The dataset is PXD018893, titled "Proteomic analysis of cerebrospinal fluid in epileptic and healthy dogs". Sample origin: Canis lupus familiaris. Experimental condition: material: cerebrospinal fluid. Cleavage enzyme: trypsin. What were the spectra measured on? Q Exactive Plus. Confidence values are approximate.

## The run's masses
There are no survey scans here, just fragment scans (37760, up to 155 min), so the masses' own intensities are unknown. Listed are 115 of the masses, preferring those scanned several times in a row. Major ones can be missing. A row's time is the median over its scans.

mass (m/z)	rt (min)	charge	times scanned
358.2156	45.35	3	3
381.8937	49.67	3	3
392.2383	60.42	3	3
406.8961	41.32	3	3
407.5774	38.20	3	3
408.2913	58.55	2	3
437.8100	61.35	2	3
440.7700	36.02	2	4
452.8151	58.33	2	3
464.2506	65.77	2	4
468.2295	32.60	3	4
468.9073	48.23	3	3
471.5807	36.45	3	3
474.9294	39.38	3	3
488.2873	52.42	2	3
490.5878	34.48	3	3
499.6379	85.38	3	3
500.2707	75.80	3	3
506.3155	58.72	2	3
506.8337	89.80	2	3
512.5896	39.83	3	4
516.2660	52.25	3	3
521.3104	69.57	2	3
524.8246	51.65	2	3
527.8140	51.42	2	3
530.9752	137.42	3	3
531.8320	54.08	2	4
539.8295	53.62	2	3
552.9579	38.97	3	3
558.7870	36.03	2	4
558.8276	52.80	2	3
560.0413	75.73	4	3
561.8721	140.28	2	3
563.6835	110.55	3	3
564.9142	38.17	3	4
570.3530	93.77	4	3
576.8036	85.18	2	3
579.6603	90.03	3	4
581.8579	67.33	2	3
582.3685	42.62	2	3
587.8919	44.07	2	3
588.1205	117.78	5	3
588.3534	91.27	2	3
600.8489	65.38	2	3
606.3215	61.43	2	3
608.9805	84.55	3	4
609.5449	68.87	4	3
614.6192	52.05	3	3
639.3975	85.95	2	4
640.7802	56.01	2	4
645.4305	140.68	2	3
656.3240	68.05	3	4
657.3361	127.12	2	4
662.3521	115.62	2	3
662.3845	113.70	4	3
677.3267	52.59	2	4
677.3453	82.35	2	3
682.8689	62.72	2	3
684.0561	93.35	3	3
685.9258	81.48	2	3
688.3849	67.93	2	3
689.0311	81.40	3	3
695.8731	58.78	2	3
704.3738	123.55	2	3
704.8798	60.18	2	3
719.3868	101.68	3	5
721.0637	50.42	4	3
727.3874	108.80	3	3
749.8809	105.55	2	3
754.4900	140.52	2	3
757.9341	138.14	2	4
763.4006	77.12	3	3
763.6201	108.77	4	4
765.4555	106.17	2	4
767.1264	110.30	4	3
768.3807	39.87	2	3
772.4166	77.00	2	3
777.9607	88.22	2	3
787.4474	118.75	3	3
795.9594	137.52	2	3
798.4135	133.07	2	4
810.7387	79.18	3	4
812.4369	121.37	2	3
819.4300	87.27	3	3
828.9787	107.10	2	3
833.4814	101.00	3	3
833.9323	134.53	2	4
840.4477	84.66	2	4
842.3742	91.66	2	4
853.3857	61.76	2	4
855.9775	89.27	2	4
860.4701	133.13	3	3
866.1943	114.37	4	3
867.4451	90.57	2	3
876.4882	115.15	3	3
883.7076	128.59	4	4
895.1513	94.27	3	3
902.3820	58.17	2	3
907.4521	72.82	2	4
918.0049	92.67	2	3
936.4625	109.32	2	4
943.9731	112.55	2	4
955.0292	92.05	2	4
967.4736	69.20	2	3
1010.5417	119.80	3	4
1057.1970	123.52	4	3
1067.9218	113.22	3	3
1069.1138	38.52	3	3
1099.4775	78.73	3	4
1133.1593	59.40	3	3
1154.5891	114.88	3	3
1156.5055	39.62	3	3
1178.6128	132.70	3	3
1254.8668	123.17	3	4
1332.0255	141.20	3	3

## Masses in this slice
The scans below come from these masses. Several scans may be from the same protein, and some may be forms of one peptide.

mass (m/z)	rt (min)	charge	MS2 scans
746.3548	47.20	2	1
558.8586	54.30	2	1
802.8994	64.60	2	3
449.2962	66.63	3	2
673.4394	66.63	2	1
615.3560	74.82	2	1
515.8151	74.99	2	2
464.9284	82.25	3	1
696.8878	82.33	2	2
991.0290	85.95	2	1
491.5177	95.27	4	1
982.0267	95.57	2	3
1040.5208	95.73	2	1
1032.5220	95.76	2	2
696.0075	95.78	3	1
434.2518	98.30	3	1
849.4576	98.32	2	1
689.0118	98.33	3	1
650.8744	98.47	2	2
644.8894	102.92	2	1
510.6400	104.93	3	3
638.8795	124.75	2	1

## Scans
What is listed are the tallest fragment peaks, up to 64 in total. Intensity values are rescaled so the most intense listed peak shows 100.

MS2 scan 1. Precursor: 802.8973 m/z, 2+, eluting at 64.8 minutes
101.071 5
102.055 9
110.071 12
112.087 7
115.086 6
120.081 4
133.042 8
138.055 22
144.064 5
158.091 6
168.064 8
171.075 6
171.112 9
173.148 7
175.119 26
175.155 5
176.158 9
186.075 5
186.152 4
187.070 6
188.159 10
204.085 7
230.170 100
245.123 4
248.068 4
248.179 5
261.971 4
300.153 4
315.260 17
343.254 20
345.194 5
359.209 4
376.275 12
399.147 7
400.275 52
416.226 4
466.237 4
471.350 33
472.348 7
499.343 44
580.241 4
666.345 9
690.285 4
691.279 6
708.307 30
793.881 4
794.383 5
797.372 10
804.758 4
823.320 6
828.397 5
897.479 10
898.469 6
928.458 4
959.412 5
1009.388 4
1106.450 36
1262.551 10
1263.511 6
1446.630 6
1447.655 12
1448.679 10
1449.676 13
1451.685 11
Ions assigned: 175.12 = y1+ +R | 580.24 = y5+ | 708.31 = y6+ +Q | 823.32 = y7+ +D | 1009.39 = y9+ +GE | 1106.45 = y10+ +P | 1262.55 = y12+ +GV | 343.25 = b1+ +(+229.16)-L | 400.28 = b2+ +G | 499.34 = b3+ +V | 897.48 = b7+ | 158.09 = y1-NH3+ | 245.12 = y2-NH3+ | 345.19 = y3-H2O+ | 691.28 = y6-NH3+ | 315.26 = a1+ | 471.35 = a3+ | 793.88 = p-H2O++ | 794.38 = p-NH3++ | 187.07 = int(GE) | 399.15 = int(PGED) | 101.07 = immonium Q | 102.06 = immonium E | 112.09 = immonium R-NH3 | 133.04 = immonium C(cam) | 230.17 = cleaved tag
ID: (+229.16)-LGVPGEDQGC(+57.02)TSR
Conf.: 99%
Close rivals: nothing close
From: Angiotensinogen (AGT, A0A8C0NFU3)

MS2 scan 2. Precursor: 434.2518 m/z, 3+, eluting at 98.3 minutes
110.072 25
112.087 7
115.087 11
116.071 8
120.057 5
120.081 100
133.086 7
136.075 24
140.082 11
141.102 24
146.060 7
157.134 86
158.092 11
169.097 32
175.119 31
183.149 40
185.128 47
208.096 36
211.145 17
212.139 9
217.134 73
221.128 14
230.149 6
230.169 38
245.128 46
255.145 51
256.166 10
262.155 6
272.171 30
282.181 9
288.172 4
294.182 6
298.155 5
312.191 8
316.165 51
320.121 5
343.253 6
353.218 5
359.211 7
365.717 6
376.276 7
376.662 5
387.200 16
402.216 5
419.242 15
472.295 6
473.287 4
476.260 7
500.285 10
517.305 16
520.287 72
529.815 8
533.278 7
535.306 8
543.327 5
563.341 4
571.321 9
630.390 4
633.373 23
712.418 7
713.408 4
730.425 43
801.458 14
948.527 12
Ions assigned: 175.12 = y1+ +R | 272.17 = y2+ +P | 419.24 = y3+ +F | 520.29 = y4+ +T | 633.37 = y5+ +I | 730.43 = y6+ +P | 365.72 = y6++ | 801.46 = y7+ +A | 948.53 = y8+ +F | 185.13 = b2+ +AL | 256.17 = b3+ +A | 353.22 = b4+ +P | 500.29 = b5+ +F | 571.32 = b6+ +A | 158.09 = y1-NH3+ | 255.15 = y2-NH3+ | 402.22 = y3-NH3+ | 712.42 = y6-H2O+ | 157.13 = a2+ | 472.30 = a5+ | 543.33 = a6+ | 141.10 = int(AP-CO) | 169.10 = int(AP) | 183.15 = int(PI-CO) | 211.15 = int(PI) | 217.13 = int(PF-CO) | 245.13 = int(PF) | 282.18 = int(LAP) | 294.18 = int(PIT-H2O) | 312.19 = int(PIT) | 316.17 = int(APF) | 387.20 = int(APFA) | 112.09 = immonium R-NH3 | 120.08 = immonium F
ID: ALAPFAPITFPR
Conf.: 99%
Close rivals: nothing close
From: Angiotensinogen (AGT, A0A8C0NFU3)

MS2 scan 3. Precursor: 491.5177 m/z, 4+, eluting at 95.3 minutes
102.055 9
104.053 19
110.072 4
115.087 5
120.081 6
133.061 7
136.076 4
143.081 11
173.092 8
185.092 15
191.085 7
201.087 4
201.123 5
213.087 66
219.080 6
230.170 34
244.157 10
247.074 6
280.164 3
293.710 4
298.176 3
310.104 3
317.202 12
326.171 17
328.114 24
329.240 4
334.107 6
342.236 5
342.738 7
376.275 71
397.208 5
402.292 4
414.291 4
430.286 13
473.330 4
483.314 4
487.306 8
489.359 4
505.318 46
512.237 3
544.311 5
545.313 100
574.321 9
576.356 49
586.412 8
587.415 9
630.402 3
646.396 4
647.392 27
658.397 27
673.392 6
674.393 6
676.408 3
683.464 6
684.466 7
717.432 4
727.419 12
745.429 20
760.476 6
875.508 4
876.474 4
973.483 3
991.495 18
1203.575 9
Ions assigned: 376.28 = y1+ +K(+229.16) | 505.32 = y2+ +E | 576.36 = y3+ +A | 647.39 = y4+ +A | 760.48 = y5+ +L | 875.51 = y6+ +D | 317.20 = b1+ +(+229.16)-S | 430.29 = b2+ +L | 545.31 = b3+ +D | 658.40 = b4+ +L | 745.43 = b5+ +S | 876.47 = b6+ +M | 991.50 = b7+ +D | 1203.58 = b9+ +PD | 487.31 = y2-H2O+ | 244.16 = y2-H2O++ | 280.16 = y3-NH3++ | 727.42 = b5-H2O+ | 973.48 = b7-H2O+ | 402.29 = a2+ | 630.40 = a4+ | 717.43 = a5+ | 115.09 = int(AA-CO) | 143.08 = int(AA) | 173.09 = int(AE-CO) | 185.09 = int(DP-CO) | 191.09 = int(SM-CO) | 201.09 = int(AE) | 201.12 = int(LS) | 213.09 = int(DP) | 219.08 = int(SM) | 247.07 = int(MD) | 326.17 = int(PDL) | 328.11 = int(DPD) | 334.11 = int(SMD) | 397.21 = int(PDLA) | 102.06 = immonium E | 104.05 = immonium M | 230.17 = cleaved tag
ID: (+229.16)-SLDLSMDPDLAAEK(+229.16)
Conf.: 99%
Close rivals: nothing close
From: Angiotensinogen (AGT, A0A8C0NFU3)
Probable co-eluting peptide: (+229.16)-IAC(+57.02)VLPPLK(+229.16)/3 at m/z 490.32, with 414.29 = b2+ | 489.36 = y2+ | 574.32 = b3+ | 586.41 = y3+ | 673.39 = b4+ | 683.46 = y4+

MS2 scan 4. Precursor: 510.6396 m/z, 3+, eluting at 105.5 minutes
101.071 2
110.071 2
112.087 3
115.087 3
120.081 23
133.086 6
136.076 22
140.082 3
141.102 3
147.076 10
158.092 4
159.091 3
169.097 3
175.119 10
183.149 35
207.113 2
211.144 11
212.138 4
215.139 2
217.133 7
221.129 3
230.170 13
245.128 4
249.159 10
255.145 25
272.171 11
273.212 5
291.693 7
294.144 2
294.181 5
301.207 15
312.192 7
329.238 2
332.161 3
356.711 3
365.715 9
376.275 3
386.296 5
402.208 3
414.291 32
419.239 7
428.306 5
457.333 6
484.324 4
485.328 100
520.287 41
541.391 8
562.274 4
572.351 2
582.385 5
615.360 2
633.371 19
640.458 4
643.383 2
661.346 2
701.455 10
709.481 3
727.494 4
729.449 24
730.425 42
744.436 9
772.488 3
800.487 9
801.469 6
Against scan 2, this peptide measures about 229.16 Da heavier. Recurring here: scan 2's y1+, y2+, y3+, y4+, y5+, y6+ and y6++. Shifted by that mass: that scan's b2+ to 414.29, b3+ to 485.33, b4+ to 582.39, b5+ to 729.45, b6+ to 800.49.
Ions assigned: 175.12 = y1+ +R | 272.17 = y2+ +P | 419.24 = y3+ +F | 520.29 = y4+ +T | 633.37 = y5+ +I | 730.43 = y6+ +P | 365.72 = y6++ | 615.36 = y11++ | 301.21 = b1+ +(+229.16)-A | 414.29 = b2+ +L | 485.33 = b3+ +A | 582.39 = b4+ +P | 729.45 = b5+ +F | 800.49 = b6+ +A | 158.09 = y1-NH3+ | 255.15 = y2-NH3+ | 356.71 = y6-H2O++ | 273.21 = a1+ | 386.30 = a2+ | 457.33 = a3+ | 701.46 = a5+ | 772.49 = a6+ | 141.10 = int(AP-CO) | 169.10 = int(AP) | 183.15 = int(PI-CO) | 211.14 = int(PI) | 215.14 = int(IT) | 217.13 = int(PF-CO) | 245.13 = int(PF) | 294.18 = int(PIT-H2O) | 312.19 = int(PIT) | 112.09 = immonium R-NH3 | 120.08 = immonium F | 230.17 = cleaved tag
ID: (+229.16)-ALAPFAPITFPR
Conf.: 99%
Close rivals: nothing close
From: Angiotensinogen (AGT, A0A8C0NFU3)

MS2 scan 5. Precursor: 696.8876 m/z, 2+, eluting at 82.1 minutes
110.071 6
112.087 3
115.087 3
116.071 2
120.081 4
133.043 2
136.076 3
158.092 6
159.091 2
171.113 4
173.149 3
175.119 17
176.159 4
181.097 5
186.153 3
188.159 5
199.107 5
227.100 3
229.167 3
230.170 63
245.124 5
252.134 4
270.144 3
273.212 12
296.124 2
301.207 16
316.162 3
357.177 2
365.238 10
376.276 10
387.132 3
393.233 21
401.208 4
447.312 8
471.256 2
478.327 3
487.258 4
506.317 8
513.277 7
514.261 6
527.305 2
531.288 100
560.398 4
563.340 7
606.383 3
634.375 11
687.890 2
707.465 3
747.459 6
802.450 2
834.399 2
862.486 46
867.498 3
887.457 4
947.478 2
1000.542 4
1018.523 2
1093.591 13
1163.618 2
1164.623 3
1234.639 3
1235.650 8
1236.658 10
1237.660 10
Ions assigned: 175.12 = y1+ +R | 531.29 = y5+ | 887.46 = y9+ | 1000.54 = y10+ +L | 393.23 = b1+ +(+229.16)-Y | 506.32 = b2+ +L | 563.34 = b3+ +G | 634.38 = b4+ +A | 747.46 = b5+ +L | 862.49 = b6+ +D | 158.09 = y1-NH3+ | 245.12 = y2-NH3+ | 316.16 = y3-NH3+ | 513.28 = y5-H2O+ | 514.26 = y5-NH3+ | 365.24 = a1+ | 478.33 = a2+ | 606.38 = a4+ | 171.11 = int(LG) | 181.10 = int(PT-H2O) | 199.11 = int(PT) | 252.13 = int(PTA-H2O) | 270.14 = int(PTA) | 357.18 = int(GALD) | 112.09 = immonium R-NH3 | 136.08 = immonium Y | 230.17 = cleaved tag
ID: (+229.16)-YLGALDPTASR
Conf.: 99%
Close rivals: nothing close
From: Angiotensinogen (AGT, A0A8C0NFU3)

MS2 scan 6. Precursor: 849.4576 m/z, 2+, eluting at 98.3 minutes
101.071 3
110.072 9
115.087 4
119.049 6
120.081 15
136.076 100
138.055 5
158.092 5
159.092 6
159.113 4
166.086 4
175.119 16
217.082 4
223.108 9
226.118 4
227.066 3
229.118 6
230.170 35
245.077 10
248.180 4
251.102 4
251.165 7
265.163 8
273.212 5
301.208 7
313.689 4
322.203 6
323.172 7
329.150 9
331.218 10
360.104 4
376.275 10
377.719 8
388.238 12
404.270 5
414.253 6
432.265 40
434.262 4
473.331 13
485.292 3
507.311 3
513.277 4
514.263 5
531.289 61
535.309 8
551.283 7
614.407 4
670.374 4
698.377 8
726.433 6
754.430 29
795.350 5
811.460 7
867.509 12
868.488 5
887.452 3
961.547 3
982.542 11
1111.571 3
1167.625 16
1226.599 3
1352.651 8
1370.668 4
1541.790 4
Compared with scan 5, this peptide measures about 305.14 Da heavier. Recurring here: scan 5's y1+, y5+ and y9+. Shifted by that mass: that scan's b1+ to 698.38 (b4+ here), b2+ to 811.46 (b5+ here), b3+ to 868.49 (b6+ here), b6+ to 1167.63 (b9+ here).
Ions assigned: 175.12 = y1+ +R | 531.29 = y5+ | 887.45 = y9+ | 301.21 = b1+ +(+229.16)-A | 388.24 = b2+ +S | 535.31 = b3+ +F | 698.38 = b4+ +Y | 811.46 = b5+ +L | 868.49 = b6+ +G | 1167.63 = b9+ +ALD | 158.09 = y1-NH3+ | 513.28 = y5-H2O+ | 514.26 = y5-NH3+ | 982.54 = y10-H2O+ | 273.21 = a1+ | 507.31 = a3+ | 670.37 = a4+ | 229.12 = int(LD) | 120.08 = immonium F | 136.08 = immonium Y | 230.17 = cleaved tag
ID: (+229.16)-ASFYLGALDPTASR
Conf.: 99%
Close rivals: nothing close
From: Angiotensinogen (AGT, A0A8C0NFU3)

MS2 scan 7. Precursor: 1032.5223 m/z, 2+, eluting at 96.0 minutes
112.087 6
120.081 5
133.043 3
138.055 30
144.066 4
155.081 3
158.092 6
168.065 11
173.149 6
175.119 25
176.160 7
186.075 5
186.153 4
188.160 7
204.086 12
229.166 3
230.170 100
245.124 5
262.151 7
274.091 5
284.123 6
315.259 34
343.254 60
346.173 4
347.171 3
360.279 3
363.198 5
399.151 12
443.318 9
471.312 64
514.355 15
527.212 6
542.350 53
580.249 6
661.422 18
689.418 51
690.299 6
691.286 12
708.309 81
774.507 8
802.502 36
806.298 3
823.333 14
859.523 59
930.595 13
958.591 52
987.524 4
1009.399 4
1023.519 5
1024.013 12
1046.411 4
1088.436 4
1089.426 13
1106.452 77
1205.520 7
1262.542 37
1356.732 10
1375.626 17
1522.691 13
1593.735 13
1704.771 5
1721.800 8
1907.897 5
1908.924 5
Against scan 1, this peptide measures about 459.25 Da heavier. Recurring here: scan 1's b1+, y1+, y5+, y6+, y7+, y9+, y10+ and y12+. Moved by the same mass: scan 1's b2+ to 859.52 (b6+ here), b3+ to 958.59 (b7+ here), b7+ to 1356.73 (b11+ here).
Ions assigned: 175.12 = y1+ +R | 262.15 = y2+ +S | 363.20 = y3+ +T | 580.25 = y5+ +GC(+57.02) | 708.31 = y6+ +Q | 823.33 = y7+ +D | 1009.40 = y9+ +GE | 1106.45 = y10+ +P | 1205.52 = y11+ +V | 1262.54 = y12+ +G | 1375.63 = y13+ +L | 1522.69 = y14+ +F | 1593.74 = y15+ +A | 1721.80 = y16+ +Q | 343.25 = b1+ +(+229.16)-L | 471.31 = b2+ +Q | 542.35 = b3+ +A | 689.42 = b4+ +F | 802.50 = b5+ +L | 859.52 = b6+ +G | 958.59 = b7+ +V | 1356.73 = b11+ | 158.09 = y1-NH3+ | 245.12 = y2-NH3+ | 346.17 = y3-NH3+ | 690.30 = y6-H2O+ | 691.29 = y6-NH3+ | 1088.44 = y10-H2O+ | 1089.43 = y10-NH3+ | 1704.77 = y16-NH3+ | 315.26 = a1+ | 443.32 = a2+ | 514.36 = a3+ | 661.42 = a4+ | 774.51 = a5+ | 930.60 = a7+ | 1023.52 = p-H2O++ | 1024.01 = p-NH3++ | 155.08 = int(PG) | 284.12 = int(PGE) | 347.17 = int(QAF) | 399.15 = int(PGED) | 527.21 = int(PGEDQ) | 112.09 = immonium R-NH3 | 120.08 = immonium F | 133.04 = immonium C(cam) | 230.17 = cleaved tag
ID: (+229.16)-LQAFLGVPGEDQGC(+57.02)TSR
Conf.: 99%
Close rivals: nothing close
From: Angiotensinogen (AGT, A0A8C0NFU3)

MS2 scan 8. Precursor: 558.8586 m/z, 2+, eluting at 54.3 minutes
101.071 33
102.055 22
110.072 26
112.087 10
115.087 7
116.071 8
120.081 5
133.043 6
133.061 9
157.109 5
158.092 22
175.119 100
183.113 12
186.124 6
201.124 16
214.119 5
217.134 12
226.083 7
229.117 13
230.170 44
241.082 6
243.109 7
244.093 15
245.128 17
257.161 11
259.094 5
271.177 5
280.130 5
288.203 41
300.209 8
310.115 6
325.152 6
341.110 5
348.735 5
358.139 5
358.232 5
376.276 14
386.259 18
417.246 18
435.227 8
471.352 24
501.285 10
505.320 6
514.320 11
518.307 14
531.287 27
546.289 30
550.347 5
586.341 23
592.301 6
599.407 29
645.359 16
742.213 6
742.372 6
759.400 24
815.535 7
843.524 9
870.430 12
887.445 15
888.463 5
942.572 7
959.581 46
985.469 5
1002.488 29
Ions assigned: 175.12 = y1+ +R | 518.31 = y4+ +PFV | 471.35 = b2+ +LK(+229.16) | 599.41 = b3+ +Q | 348.74 = b4++ +P | 843.52 = b5+ +F | 157.11 = y1-H2O+ | 158.09 = y1-NH3+ | 257.16 = y2-NH3+ | 501.29 = y4-NH3+ | 815.54 = a5+ | 550.35 = p-NH3++ | 101.07 = immonium Q | 112.09 = immonium R-NH3 | 120.08 = immonium F | 230.17 = cleaved tag
ID: LK(+229.16)QPFVR
Conf.: 95%
Close rivals: nothing close
From: Angiotensinogen (AGT, A0A8C0NFU3)

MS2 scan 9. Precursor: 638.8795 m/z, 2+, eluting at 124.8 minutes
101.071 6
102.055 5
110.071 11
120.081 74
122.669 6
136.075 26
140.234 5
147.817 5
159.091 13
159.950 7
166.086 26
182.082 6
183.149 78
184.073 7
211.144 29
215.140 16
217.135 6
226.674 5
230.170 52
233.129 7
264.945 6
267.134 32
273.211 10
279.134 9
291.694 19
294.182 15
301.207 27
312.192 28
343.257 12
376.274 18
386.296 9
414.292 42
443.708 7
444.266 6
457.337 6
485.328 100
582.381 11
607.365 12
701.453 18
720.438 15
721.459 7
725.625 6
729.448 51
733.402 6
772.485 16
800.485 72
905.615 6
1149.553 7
Relative to scan 4, this peptide measures about 253.15 Da lighter. Shared peaks include scan 4's b1+, b2+, b3+, b4+, b5+ and b6+. Moved by the same mass: scan 4's y3+ to 166.09 (y1+ here), y4+ to 267.13 (y2+ here).
Ions assigned: 166.09 = y1+ +F | 267.13 = y2+ +T | 301.21 = b1+ +(+229.16)-A | 414.29 = b2+ +L | 485.33 = b3+ +A | 582.38 = b4+ +P | 729.45 = b5+ +F | 800.49 = b6+ +A | 273.21 = a1+ | 386.30 = a2+ | 457.34 = a3+ | 701.45 = a5+ | 183.15 = int(PI-CO) | 211.14 = int(PI) | 215.14 = int(IT) | 294.18 = int(PIT-H2O) | 312.19 = int(PIT) | 120.08 = immonium F | 230.17 = cleaved tag
ID: (+229.16)-ALAPFAPITF
Conf.: 99%
Close rivals: nothing close
From: Angiotensinogen (AGT, A0A8C0NFU3)

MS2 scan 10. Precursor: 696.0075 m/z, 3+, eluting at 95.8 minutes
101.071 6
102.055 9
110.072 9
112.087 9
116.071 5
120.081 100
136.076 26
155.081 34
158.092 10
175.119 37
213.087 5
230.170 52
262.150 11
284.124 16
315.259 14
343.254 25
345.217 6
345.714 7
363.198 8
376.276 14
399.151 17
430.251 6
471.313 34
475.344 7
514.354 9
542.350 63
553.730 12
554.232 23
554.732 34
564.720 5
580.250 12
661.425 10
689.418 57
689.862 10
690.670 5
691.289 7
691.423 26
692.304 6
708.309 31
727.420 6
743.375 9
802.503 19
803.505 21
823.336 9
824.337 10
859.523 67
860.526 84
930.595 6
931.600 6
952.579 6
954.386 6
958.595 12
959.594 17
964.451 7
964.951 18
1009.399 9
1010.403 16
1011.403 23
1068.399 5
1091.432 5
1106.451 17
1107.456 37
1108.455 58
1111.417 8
Relative to scan 7, the neutral mass is about 21.97 Da heavier. Recurring here: that scan's b6+, b7+, y1+, y2+, y3+, y5+, y6+ and y7+.
Ions assigned: 175.12 = y1+ +R | 262.15 = y2+ +S | 363.20 = y3+ +T | 580.25 = y5+ +GC(+57.02) | 708.31 = y6+ +Q | 823.34 = y7+ +D | 564.72 = y10++ +PGE(+21.98) | 343.25 = b1+ +(+229.16)-L | 471.31 = b2+ +Q | 542.35 = b3+ +A | 689.42 = b4+ +F | 802.50 = b5+ +L | 859.52 = b6+ +G | 958.60 = b7+ +V | 158.09 = y1-NH3+ | 691.29 = y6-NH3+ | 1111.42 = y10-NH3+ | 315.26 = a1+ | 514.35 = a3+ | 661.43 = a4+ | 930.60 = a7+ | 155.08 = int(PG) | 101.07 = immonium Q | 112.09 = immonium R-NH3 | 120.08 = immonium F | 230.17 = cleaved tag | 931.60 = a7+ iso1
ID: (+229.16)-LQAFLGVPGEDQGC(+57.02)TSR and a sodium ion in place of a proton (+21.982 Da), position not fixed by the fragments
Conf.: 90%
Close rivals: nothing close
From: Angiotensinogen (AGT, A0A8C0NFU3)

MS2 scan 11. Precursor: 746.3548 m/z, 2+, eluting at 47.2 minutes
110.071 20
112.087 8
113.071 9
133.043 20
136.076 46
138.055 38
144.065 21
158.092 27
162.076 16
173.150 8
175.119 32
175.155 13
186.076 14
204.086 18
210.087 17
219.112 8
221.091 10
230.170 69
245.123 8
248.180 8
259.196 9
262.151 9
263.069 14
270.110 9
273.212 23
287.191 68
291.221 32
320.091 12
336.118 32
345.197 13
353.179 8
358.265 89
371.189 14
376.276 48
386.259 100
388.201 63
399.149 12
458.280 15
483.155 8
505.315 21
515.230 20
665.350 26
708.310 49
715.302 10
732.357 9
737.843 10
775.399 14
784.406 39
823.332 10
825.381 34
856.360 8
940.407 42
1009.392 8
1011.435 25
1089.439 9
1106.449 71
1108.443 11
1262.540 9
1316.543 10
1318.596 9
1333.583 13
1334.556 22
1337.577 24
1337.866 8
Compared with scan 1, the neutral mass is about 113.09 Da lighter. Recurring here: that scan's y1+, y6+, y7+, y9+ and y10+. Shifted by that mass: scan 1's b2+ to 287.19 (b1+ here), b3+ to 386.26 (b2+ here), b7+ to 784.41 (b6+ here).
Ions assigned: 175.12 = y1+ +R | 262.15 = y2+ +S | 708.31 = y6+ | 823.33 = y7+ +D | 1009.39 = y9+ +GE | 1106.45 = y10+ +P | 287.19 = b1+ +(+229.16)-G | 386.26 = b2+ +V | 784.41 = b6+ | 158.09 = y1-NH3+ | 245.12 = y2-NH3+ | 1089.44 = y10-NH3+ | 259.20 = a1+ | 358.27 = a2+ | 737.84 = p-NH3++ | 399.15 = int(PGED) | 112.09 = immonium R-NH3 | 133.04 = immonium C(cam) | 230.17 = cleaved tag
ID: (+229.16)-GVPGEDQGC(+57.02)TSR
Conf.: 99%
Close rivals: nothing close
From: Angiotensinogen (AGT, A0A8C0NFU3)

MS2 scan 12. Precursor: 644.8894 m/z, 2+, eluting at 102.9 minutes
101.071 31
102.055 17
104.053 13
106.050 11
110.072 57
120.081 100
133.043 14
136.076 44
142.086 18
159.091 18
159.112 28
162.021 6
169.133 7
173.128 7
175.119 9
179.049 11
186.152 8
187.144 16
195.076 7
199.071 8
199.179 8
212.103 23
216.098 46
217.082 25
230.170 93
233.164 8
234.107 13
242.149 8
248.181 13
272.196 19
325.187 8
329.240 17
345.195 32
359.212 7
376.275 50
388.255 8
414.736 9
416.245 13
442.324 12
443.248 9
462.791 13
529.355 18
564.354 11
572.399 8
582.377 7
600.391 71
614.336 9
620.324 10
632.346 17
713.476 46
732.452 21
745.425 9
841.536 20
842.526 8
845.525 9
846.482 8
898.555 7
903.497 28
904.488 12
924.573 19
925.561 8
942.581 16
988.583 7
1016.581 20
Ions assigned: 106.05 = y1+ +S | 234.11 = y2+ +Q | 329.24 = b1+ +(+229.16)-V | 442.32 = b2+ +L | 529.36 = b3+ +S | 600.39 = b4+ +A | 713.48 = b5+ +L | 841.54 = b6+ +Q | 942.58 = b7+ +T | 216.10 = y2-H2O+ | 217.08 = y2-NH3+ | 582.38 = b4-H2O+ | 924.57 = b7-H2O+ | 925.56 = b7-NH3+ | 572.40 = a4+ | 101.07 = immonium Q | 230.17 = cleaved tag
ID: (+229.16)-VLSALQTIQS
Conf.: 99%
Close rivals: nothing close
From: Angiotensinogen (AGT, A0A8C0NFU3)

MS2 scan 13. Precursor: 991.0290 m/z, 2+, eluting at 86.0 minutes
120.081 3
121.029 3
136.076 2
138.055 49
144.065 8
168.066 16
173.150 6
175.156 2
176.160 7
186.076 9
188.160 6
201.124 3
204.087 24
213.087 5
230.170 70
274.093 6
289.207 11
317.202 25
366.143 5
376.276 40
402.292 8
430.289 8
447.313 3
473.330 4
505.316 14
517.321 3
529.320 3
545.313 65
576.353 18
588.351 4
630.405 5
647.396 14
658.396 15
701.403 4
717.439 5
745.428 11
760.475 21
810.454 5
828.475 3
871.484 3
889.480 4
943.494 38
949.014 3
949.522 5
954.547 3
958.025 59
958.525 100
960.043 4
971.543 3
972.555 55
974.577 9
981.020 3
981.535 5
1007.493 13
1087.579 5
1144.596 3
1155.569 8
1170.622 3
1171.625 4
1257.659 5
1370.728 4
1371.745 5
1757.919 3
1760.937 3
Ions assigned: 376.28 = y1+ +K(+229.16) | 505.32 = y2+ +E | 576.35 = y3+ +A | 647.40 = y4+ +A | 760.48 = y5+ +L | 972.56 = y7+ +PD | 1087.58 = y8+ +D | 317.20 = b1+ +(+229.16)-S | 430.29 = b2+ +L | 545.31 = b3+ +D | 658.40 = b4+ +L | 745.43 = b5+ +S | 1007.49 = b7+ +M(+15.99)D | 954.55 = y7-H2O+ | 1170.62 = y9-CH4SO+ | 1257.66 = y10-CH4SO+ | 1370.73 = y11-CH4SO+ | 943.49 = b7-CH4SO+ | 1155.57 = b9-CH4SO+ | 289.21 = a1+ | 402.29 = a2+ | 517.32 = a3+ | 630.41 = a4+ | 717.44 = a5+ | 958.03 = p-CH4SO++ | 981.02 = p-H2O++ | 230.17 = cleaved tag | 958.53 = p-CH4SO++ iso1 | 1171.63 = y9-CH4SO+ iso1
ID: (+229.16)-SLDLSM(+15.99)DPDLAAEK(+229.16) at M+2
Conf.: 99%
Close rivals: nothing close
From: Angiotensinogen (AGT, A0A8C0NFU3)

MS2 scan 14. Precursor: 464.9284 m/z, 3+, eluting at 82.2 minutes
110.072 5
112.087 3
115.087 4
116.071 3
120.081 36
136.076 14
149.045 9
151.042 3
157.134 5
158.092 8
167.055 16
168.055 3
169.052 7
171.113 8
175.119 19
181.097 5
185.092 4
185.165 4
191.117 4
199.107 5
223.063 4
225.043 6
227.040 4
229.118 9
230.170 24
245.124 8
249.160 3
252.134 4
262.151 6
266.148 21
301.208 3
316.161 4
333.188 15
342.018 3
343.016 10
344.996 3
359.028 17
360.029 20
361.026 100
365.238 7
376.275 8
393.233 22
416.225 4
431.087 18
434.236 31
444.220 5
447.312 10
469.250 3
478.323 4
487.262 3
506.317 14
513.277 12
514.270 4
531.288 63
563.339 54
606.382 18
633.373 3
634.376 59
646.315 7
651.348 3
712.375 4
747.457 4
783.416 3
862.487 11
Same neutral mass as scan 5, in a different charge state and at about the same time. The peaks in common include scan 5's b1+, b2+, b3+, b4+, b5+, b6+, y1+ and y5+.
Ions assigned: 175.12 = y1+ +R | 262.15 = y2+ +S | 333.19 = y3+ +A | 434.24 = y4+ +T | 531.29 = y5+ +P | 266.15 = y5++ | 646.32 = y6+ +D | 393.23 = b1+ +(+229.16)-Y | 506.32 = b2+ +L | 563.34 = b3+ +G | 634.38 = b4+ +A | 747.46 = b5+ +L | 862.49 = b6+ +D | 158.09 = y1-NH3+ | 245.12 = y2-NH3+ | 316.16 = y3-NH3+ | 416.23 = y4-H2O+ | 513.28 = y5-H2O+ | 365.24 = a1+ | 478.32 = a2+ | 606.38 = a4+ | 171.11 = int(LG) | 181.10 = int(PT-H2O) | 199.11 = int(PT) | 229.12 = int(LD) | 112.09 = immonium R-NH3 | 136.08 = immonium Y | 230.17 = cleaved tag
ID: (+229.16)-YLGALDPTASR
Conf.: 99%
Close rivals: nothing close
From: Angiotensinogen (AGT, A0A8C0NFU3)

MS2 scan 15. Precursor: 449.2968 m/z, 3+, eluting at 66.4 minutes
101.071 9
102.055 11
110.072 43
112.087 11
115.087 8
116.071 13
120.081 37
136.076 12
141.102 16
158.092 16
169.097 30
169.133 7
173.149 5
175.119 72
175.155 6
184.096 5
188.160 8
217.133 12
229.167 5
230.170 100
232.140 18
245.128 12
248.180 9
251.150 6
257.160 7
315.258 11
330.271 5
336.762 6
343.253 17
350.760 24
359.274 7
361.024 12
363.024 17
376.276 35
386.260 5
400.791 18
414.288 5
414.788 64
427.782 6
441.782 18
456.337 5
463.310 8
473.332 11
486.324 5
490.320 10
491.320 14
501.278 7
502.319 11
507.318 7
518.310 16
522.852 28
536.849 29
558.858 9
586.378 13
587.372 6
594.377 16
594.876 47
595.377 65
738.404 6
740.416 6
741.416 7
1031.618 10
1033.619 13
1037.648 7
Relative to scan 8, the neutral mass is about 229.17 Da heavier. The peaks in common include scan 8's y1+ and y4+. Moved by the same mass, divided by the ion's charge: that scan's b4++ to 463.31.
Ions assigned: 175.12 = y1+ +R | 518.31 = y4+ +PFV | 502.32 = y6++ +K(+229.16)Q | 343.25 = b1+ +(+229.16)-L | 350.76 = b2++ +K(+229.16) | 414.79 = b3++ +Q | 463.31 = b4++ +P | 536.85 = b5++ +F | 586.38 = b6++ +V | 158.09 = y1-NH3+ | 257.16 = y2-NH3+ | 501.28 = y4-NH3+ | 315.26 = a1+ | 101.07 = immonium Q | 112.09 = immonium R-NH3 | 120.08 = immonium F | 230.17 = cleaved tag
ID: (+229.16)-LK(+229.16)QPFVR
Conf.: 99%
Close rivals: nothing close
From: Angiotensinogen (AGT, A0A8C0NFU3)

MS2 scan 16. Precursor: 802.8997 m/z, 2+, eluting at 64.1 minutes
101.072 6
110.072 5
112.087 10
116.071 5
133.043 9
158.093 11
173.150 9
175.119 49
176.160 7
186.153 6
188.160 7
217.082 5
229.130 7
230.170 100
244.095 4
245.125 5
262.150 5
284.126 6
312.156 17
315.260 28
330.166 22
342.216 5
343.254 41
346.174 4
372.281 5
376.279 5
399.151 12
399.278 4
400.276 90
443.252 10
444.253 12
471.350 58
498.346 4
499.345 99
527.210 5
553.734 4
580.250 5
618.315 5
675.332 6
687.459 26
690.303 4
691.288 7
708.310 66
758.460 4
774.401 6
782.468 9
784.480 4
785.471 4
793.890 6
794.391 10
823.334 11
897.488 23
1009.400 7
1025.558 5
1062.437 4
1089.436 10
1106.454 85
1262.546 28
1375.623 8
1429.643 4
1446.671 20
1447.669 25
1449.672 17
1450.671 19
Same precursor as scan 1. Shared peaks include that scan's b7+, y1+, y5+, y6+, y7+, y9+, y10+ and y12+.
Ions assigned: 175.12 = y1+ +R | 262.15 = y2+ +S | 580.25 = y5+ +GC(+57.02)T | 708.31 = y6+ +Q | 823.33 = y7+ +D | 1009.40 = y9+ +GE | 1106.45 = y10+ +P | 553.73 = y10++ | 1262.55 = y12+ +GV | 343.25 = b1+ +(+229.16)-L | 400.28 = b2+ +G | 499.35 = b3+ +V | 782.47 = b6+ +PGE | 897.49 = b7+ +D | 158.09 = y1-NH3+ | 245.13 = y2-NH3+ | 346.17 = y3-NH3+ | 690.30 = y6-H2O+ | 691.29 = y6-NH3+ | 1089.44 = y10-NH3+ | 315.26 = a1+ | 372.28 = a2+ | 471.35 = a3+ | 793.89 = p-H2O++ | 794.39 = p-NH3++ | 244.10 = int(DQ) | 284.13 = int(PGE) | 399.15 = int(PGED) | 527.21 = int(PGEDQ) | 101.07 = immonium Q | 112.09 = immonium R-NH3 | 133.04 = immonium C(cam) | 230.17 = cleaved tag
ID: (+229.16)-LGVPGEDQGC(+57.02)TSR
Conf.: 99%
Close rivals: nothing close
From: Angiotensinogen (AGT, A0A8C0NFU3)

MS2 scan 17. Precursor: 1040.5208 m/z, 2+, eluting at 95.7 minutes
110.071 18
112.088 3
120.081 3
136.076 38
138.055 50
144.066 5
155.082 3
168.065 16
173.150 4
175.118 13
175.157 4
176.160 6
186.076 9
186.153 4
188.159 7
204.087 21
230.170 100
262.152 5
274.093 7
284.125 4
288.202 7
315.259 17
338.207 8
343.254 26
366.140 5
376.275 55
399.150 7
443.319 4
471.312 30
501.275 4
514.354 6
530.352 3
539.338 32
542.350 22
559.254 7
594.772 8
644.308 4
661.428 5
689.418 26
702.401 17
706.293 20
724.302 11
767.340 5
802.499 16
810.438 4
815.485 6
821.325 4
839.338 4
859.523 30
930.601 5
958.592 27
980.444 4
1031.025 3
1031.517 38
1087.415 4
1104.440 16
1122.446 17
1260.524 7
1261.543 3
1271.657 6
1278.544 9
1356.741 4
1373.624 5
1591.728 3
Ions assigned: nothing assigned
ID: no peptide assigned

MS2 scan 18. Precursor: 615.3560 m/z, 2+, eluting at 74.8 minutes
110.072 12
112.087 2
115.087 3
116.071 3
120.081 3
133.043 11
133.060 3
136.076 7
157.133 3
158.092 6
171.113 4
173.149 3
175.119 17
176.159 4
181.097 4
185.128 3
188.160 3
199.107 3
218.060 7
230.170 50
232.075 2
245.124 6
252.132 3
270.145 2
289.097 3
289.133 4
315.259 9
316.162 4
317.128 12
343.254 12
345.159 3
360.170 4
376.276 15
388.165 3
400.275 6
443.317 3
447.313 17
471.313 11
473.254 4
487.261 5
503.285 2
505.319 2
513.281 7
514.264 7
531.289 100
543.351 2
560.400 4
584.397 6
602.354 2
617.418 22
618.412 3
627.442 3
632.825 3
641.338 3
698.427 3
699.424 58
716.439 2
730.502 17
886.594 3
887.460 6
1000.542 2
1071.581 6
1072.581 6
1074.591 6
Against scan 5, the neutral mass is about 163.06 Da lighter. Recurring here: scan 5's y1+, y5+ and y9+. Moved by the same mass: that scan's b2+ to 343.25 (b1+ here), b3+ to 400.28 (b2+ here), b4+ to 471.31 (b3+ here), b5+ to 584.40 (b4+ here), b6+ to 699.42 (b5+ here).
Ions assigned: 175.12 = y1+ +R | 531.29 = y5+ | 887.46 = y9+ | 343.25 = b1+ +(+229.16)-L | 400.28 = b2+ +G | 471.31 = b3+ +A | 584.40 = b4+ +L | 699.42 = b5+ +D | 158.09 = y1-NH3+ | 245.12 = y2-NH3+ | 316.16 = y3-NH3+ | 513.28 = y5-H2O+ | 514.26 = y5-NH3+ | 315.26 = a1+ | 443.32 = a3+ | 157.13 = int(AL-CO) | 171.11 = int(PT-CO) | 181.10 = int(PT-H2O) | 185.13 = int(AL) | 199.11 = int(PT) | 252.13 = int(PTA-H2O) | 270.15 = int(PTA) | 112.09 = immonium R-NH3 | 230.17 = cleaved tag
ID: (+229.16)-LGALDPTASR
Conf.: 99%
Close rivals: nothing close
From: Angiotensinogen (AGT, A0A8C0NFU3)

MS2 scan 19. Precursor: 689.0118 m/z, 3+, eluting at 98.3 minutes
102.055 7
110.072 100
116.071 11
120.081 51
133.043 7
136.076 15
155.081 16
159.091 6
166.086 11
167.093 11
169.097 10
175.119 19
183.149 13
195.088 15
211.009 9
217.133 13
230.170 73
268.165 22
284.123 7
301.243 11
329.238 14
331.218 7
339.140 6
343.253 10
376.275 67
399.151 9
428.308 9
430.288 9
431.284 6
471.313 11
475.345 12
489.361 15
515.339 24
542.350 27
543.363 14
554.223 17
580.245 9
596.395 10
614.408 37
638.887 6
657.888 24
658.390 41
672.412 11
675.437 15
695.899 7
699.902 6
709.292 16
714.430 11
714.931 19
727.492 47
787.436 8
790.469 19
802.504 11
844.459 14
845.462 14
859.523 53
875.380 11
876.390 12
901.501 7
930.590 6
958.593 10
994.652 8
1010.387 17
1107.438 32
Compared with scan 7, the neutral mass is about 0.98 Da heavier. Shared peaks include that scan's b1+, b2+, b3+, b5+, b6+, b7+, y1+ and y5+. Shifted by that mass: that scan's y6+ to 709.29, y9+ to 1010.39, y10+ to 1107.44.
Ions assigned: 175.12 = y1+ +R | 580.25 = y5+ | 709.29 = y6+ +Q(+0.98) | 1010.39 = y9+ +GED | 1107.44 = y10+ +P | 554.22 = y10++ | 343.25 = b1+ +(+229.16)-L | 471.31 = b2+ +Q | 542.35 = b3+ +A | 802.50 = b5+ +FL | 859.52 = b6+ +G | 958.59 = b7+ +V | 284.12 = int(PGE) | 399.15 = int(PGED) | 102.06 = immonium E | 120.08 = immonium F | 133.04 = immonium C(cam) | 230.17 = cleaved tag
ID: (+229.16)-LQAFLGVPGEDQ(+0.98)GC(+57.02)TSR
Conf.: 98%
Close rivals: nothing close
From: Angiotensinogen (AGT, A0A8C0NFU3)

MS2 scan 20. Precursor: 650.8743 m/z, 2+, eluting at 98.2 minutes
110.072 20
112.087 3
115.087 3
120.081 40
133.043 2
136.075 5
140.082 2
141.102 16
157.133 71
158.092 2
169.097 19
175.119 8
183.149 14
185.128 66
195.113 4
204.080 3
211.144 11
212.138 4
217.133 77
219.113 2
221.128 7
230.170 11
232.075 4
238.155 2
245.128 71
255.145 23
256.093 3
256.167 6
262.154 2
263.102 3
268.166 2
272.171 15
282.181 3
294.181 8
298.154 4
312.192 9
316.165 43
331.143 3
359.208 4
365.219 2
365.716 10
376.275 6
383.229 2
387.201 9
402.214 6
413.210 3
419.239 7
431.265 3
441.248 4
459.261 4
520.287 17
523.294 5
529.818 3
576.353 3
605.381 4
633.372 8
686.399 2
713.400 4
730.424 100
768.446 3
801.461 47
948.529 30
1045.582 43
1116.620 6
The same neutral mass as scan 2, in a different charge state and at about the same time. Shared peaks include that scan's y2+, y3+, y4+, y5+, y6+, y6++, y7+ and y8+.
Ions assigned: 175.12 = y1+ +R | 272.17 = y2+ +P | 419.24 = y3+ +F | 520.29 = y4+ +T | 633.37 = y5+ +I | 730.42 = y6+ +P | 365.72 = y6++ | 801.46 = y7+ +A | 948.53 = y8+ +F | 1045.58 = y9+ +P | 523.29 = y9++ | 1116.62 = y10+ +A | 185.13 = b2+ +AL | 256.17 = b3+ +A | 158.09 = y1-NH3+ | 255.15 = y2-NH3+ | 402.21 = y3-NH3+ | 713.40 = y6-NH3+ | 238.16 = b3-H2O+ | 157.13 = a2+ | 141.10 = int(AP-CO) | 169.10 = int(AP) | 183.15 = int(PI-CO) | 211.14 = int(PI) | 217.13 = int(PF-CO) | 219.11 = int(FA) | 245.13 = int(PF) | 282.18 = int(LAP) | 294.18 = int(PIT-H2O) | 312.19 = int(PIT) | 316.17 = int(APF) | 383.23 = int(APIT) | 387.20 = int(APFA) | 459.26 = int(PITF) | 112.09 = immonium R-NH3 | 120.08 = immonium F
ID: ALAPFAPITFPR
Conf.: 99%
Close rivals: nothing close
From: Angiotensinogen (AGT, A0A8C0NFU3)

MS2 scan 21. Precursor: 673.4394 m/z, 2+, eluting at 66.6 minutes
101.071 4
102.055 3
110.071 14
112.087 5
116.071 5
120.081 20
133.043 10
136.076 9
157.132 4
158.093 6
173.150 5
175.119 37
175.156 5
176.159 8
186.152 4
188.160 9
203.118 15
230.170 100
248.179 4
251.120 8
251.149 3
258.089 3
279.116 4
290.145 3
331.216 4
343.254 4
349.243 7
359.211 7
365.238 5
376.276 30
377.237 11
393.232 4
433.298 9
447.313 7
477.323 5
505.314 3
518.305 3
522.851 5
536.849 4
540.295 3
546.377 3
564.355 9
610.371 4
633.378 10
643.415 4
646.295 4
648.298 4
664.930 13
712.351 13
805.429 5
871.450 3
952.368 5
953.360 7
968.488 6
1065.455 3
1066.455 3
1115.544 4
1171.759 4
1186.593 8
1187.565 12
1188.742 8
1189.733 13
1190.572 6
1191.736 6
The same neutral mass as scan 15, at another charge and at about the same time. Recurring here: scan 15's b1+, b5++, y1+ and y4+.
Ions assigned: 175.12 = y1+ +R | 518.31 = y4+ +PFV | 343.25 = b1+ +(+229.16)-L | 536.85 = b5++ | 1171.76 = b6+ +V | 158.09 = y1-NH3+ | 664.93 = p-NH3++ | 101.07 = immonium Q | 112.09 = immonium R-NH3 | 120.08 = immonium F | 230.17 = cleaved tag
ID: (+229.16)-LK(+229.16)QPFVR
Conf.: 90%
Close rivals: nothing close
From: Angiotensinogen (AGT, A0A8C0NFU3)

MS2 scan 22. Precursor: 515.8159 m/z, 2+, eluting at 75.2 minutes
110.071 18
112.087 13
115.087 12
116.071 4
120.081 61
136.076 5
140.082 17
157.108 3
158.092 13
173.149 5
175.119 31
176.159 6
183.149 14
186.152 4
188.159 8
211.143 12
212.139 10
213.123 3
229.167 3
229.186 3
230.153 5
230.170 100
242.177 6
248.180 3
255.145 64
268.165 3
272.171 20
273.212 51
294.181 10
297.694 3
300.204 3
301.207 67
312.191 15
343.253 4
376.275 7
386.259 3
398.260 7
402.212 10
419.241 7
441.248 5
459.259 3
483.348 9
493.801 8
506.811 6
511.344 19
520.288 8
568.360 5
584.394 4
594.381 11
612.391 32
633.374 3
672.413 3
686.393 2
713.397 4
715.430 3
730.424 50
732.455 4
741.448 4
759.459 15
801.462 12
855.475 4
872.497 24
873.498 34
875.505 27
Compared with scan 2, this peptide measures about 270.12 Da lighter. Recurring here: scan 2's y1+, y2+, y3+, y4+, y5+ and y6+. Shifted by that mass: scan 2's b6+ to 301.21 (b1+ here).
Ions assigned: 175.12 = y1+ +R | 272.17 = y2+ +P | 419.24 = y3+ +F | 520.29 = y4+ +T | 633.37 = y5+ +I | 730.42 = y6+ +P | 301.21 = b1+ +(+229.16)-A | 398.26 = b2+ +P | 511.34 = b3+ +I | 612.39 = b4+ +T | 759.46 = b5+ +F | 157.11 = y1-H2O+ | 158.09 = y1-NH3+ | 255.15 = y2-NH3+ | 402.21 = y3-NH3+ | 713.40 = y6-NH3+ | 594.38 = b4-H2O+ | 741.45 = b5-H2O+ | 273.21 = a1+ | 483.35 = a3+ | 584.39 = a4+ | 506.81 = p-H2O++ | 183.15 = int(PI-CO) | 211.14 = int(PI) | 294.18 = int(PIT-H2O) | 312.19 = int(PIT) | 459.26 = int(PITF) | 112.09 = immonium R-NH3 | 120.08 = immonium F | 230.17 = cleaved tag
ID: (+229.16)-APITFPR
Conf.: 99%
Close rivals: nothing close
From: Angiotensinogen (AGT, A0A8C0NFU3)

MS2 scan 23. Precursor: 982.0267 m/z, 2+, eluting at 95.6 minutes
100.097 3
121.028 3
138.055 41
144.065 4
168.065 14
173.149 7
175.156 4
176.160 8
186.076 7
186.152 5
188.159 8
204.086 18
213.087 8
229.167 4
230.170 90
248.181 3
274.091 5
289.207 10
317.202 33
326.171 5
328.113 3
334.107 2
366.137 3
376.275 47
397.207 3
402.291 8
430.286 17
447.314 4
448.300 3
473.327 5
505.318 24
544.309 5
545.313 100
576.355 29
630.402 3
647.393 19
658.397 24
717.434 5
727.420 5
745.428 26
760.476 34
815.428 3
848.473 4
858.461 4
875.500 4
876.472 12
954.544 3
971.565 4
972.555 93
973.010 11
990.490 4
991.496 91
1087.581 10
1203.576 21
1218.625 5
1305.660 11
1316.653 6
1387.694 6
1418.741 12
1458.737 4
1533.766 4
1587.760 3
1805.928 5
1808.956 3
Same neutral mass as scan 3, at another charge and at about the same time. Shared peaks include scan 3's b7+, b9+, y1+, y2+, y3+, y4+, y5+ and y6+.
Ions assigned: 376.28 = y1+ +K(+229.16) | 505.32 = y2+ +E | 576.36 = y3+ +A | 647.39 = y4+ +A | 760.48 = y5+ +L | 875.50 = y6+ +D | 972.56 = y7+ +P | 1087.58 = y8+ +D | 1218.63 = y9+ +M | 1305.66 = y10+ +S | 1418.74 = y11+ +L | 1533.77 = y12+ +D | 317.20 = b1+ +(+229.16)-S | 430.29 = b2+ +L | 545.31 = b3+ +D | 658.40 = b4+ +L | 745.43 = b5+ +S | 876.47 = b6+ +M | 991.50 = b7+ +D | 1203.58 = b9+ +PD | 1316.65 = b10+ +L | 1387.69 = b11+ +A | 1458.74 = b12+ +A | 954.54 = y7-H2O+ | 727.42 = b5-H2O+ | 858.46 = b6-H2O+ | 289.21 = a1+ | 402.29 = a2+ | 630.40 = a4+ | 717.43 = a5+ | 848.47 = a6+ | 213.09 = int(DP) | 326.17 = int(PDL) | 328.11 = int(DPD) | 334.11 = int(SMD) | 397.21 = int(PDLA) | 230.17 = cleaved tag
ID: (+229.16)-SLDLSMDPDLAAEK(+229.16)
Conf.: 99%
Close rivals: nothing close
From: Angiotensinogen (AGT, A0A8C0NFU3)

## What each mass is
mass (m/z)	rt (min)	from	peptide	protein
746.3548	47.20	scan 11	(+229.16)-GVPGEDQGC(+57.02)TSR	AGT
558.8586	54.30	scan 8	LK(+229.16)QPFVR	AGT
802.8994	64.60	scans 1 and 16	(+229.16)-LGVPGEDQGC(+57.02)TSR	AGT
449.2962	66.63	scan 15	(+229.16)-LK(+229.16)QPFVR	AGT
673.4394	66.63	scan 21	(+229.16)-LK(+229.16)QPFVR	AGT
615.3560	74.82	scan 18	(+229.16)-LGALDPTASR	AGT
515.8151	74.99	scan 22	(+229.16)-APITFPR	AGT
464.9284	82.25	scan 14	(+229.16)-YLGALDPTASR	AGT
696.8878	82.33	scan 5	(+229.16)-YLGALDPTASR	AGT
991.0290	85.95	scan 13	(+229.16)-SLDLSM(+15.99)DPDLAAEK(+229.16) at M+2	AGT
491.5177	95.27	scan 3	(+229.16)-SLDLSMDPDLAAEK(+229.16)	AGT
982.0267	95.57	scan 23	(+229.16)-SLDLSMDPDLAAEK(+229.16)	AGT
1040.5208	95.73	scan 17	no label	-
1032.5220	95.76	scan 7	(+229.16)-LQAFLGVPGEDQGC(+57.02)TSR	AGT
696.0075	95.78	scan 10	(+229.16)-LQAFLGVPGEDQGC(+57.02)TSR with a sodium ion in place of a proton (+21.982 Da); the site is not settled	AGT
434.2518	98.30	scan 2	ALAPFAPITFPR	AGT
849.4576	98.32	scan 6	(+229.16)-ASFYLGALDPTASR	AGT
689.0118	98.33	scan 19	(+229.16)-LQAFLGVPGEDQ(+0.98)GC(+57.02)TSR	AGT
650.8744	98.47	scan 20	ALAPFAPITFPR	AGT
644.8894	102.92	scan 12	(+229.16)-VLSALQTIQS	AGT
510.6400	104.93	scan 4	(+229.16)-ALAPFAPITFPR	AGT
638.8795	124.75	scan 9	(+229.16)-ALAPFAPITF	AGT

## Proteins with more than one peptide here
- Scans 1, 2, 3, 4, 5, 6, 7, 8, 9, 10, 11, 12, 13, 14, 15, 16, 18, 19, 20, 21, 22 and 23: 12 peptides of Angiotensinogen (AGT, A0A8C0NFU3). These scans cover residues 196-226, 232-241 and 271-303 of its 539 residues.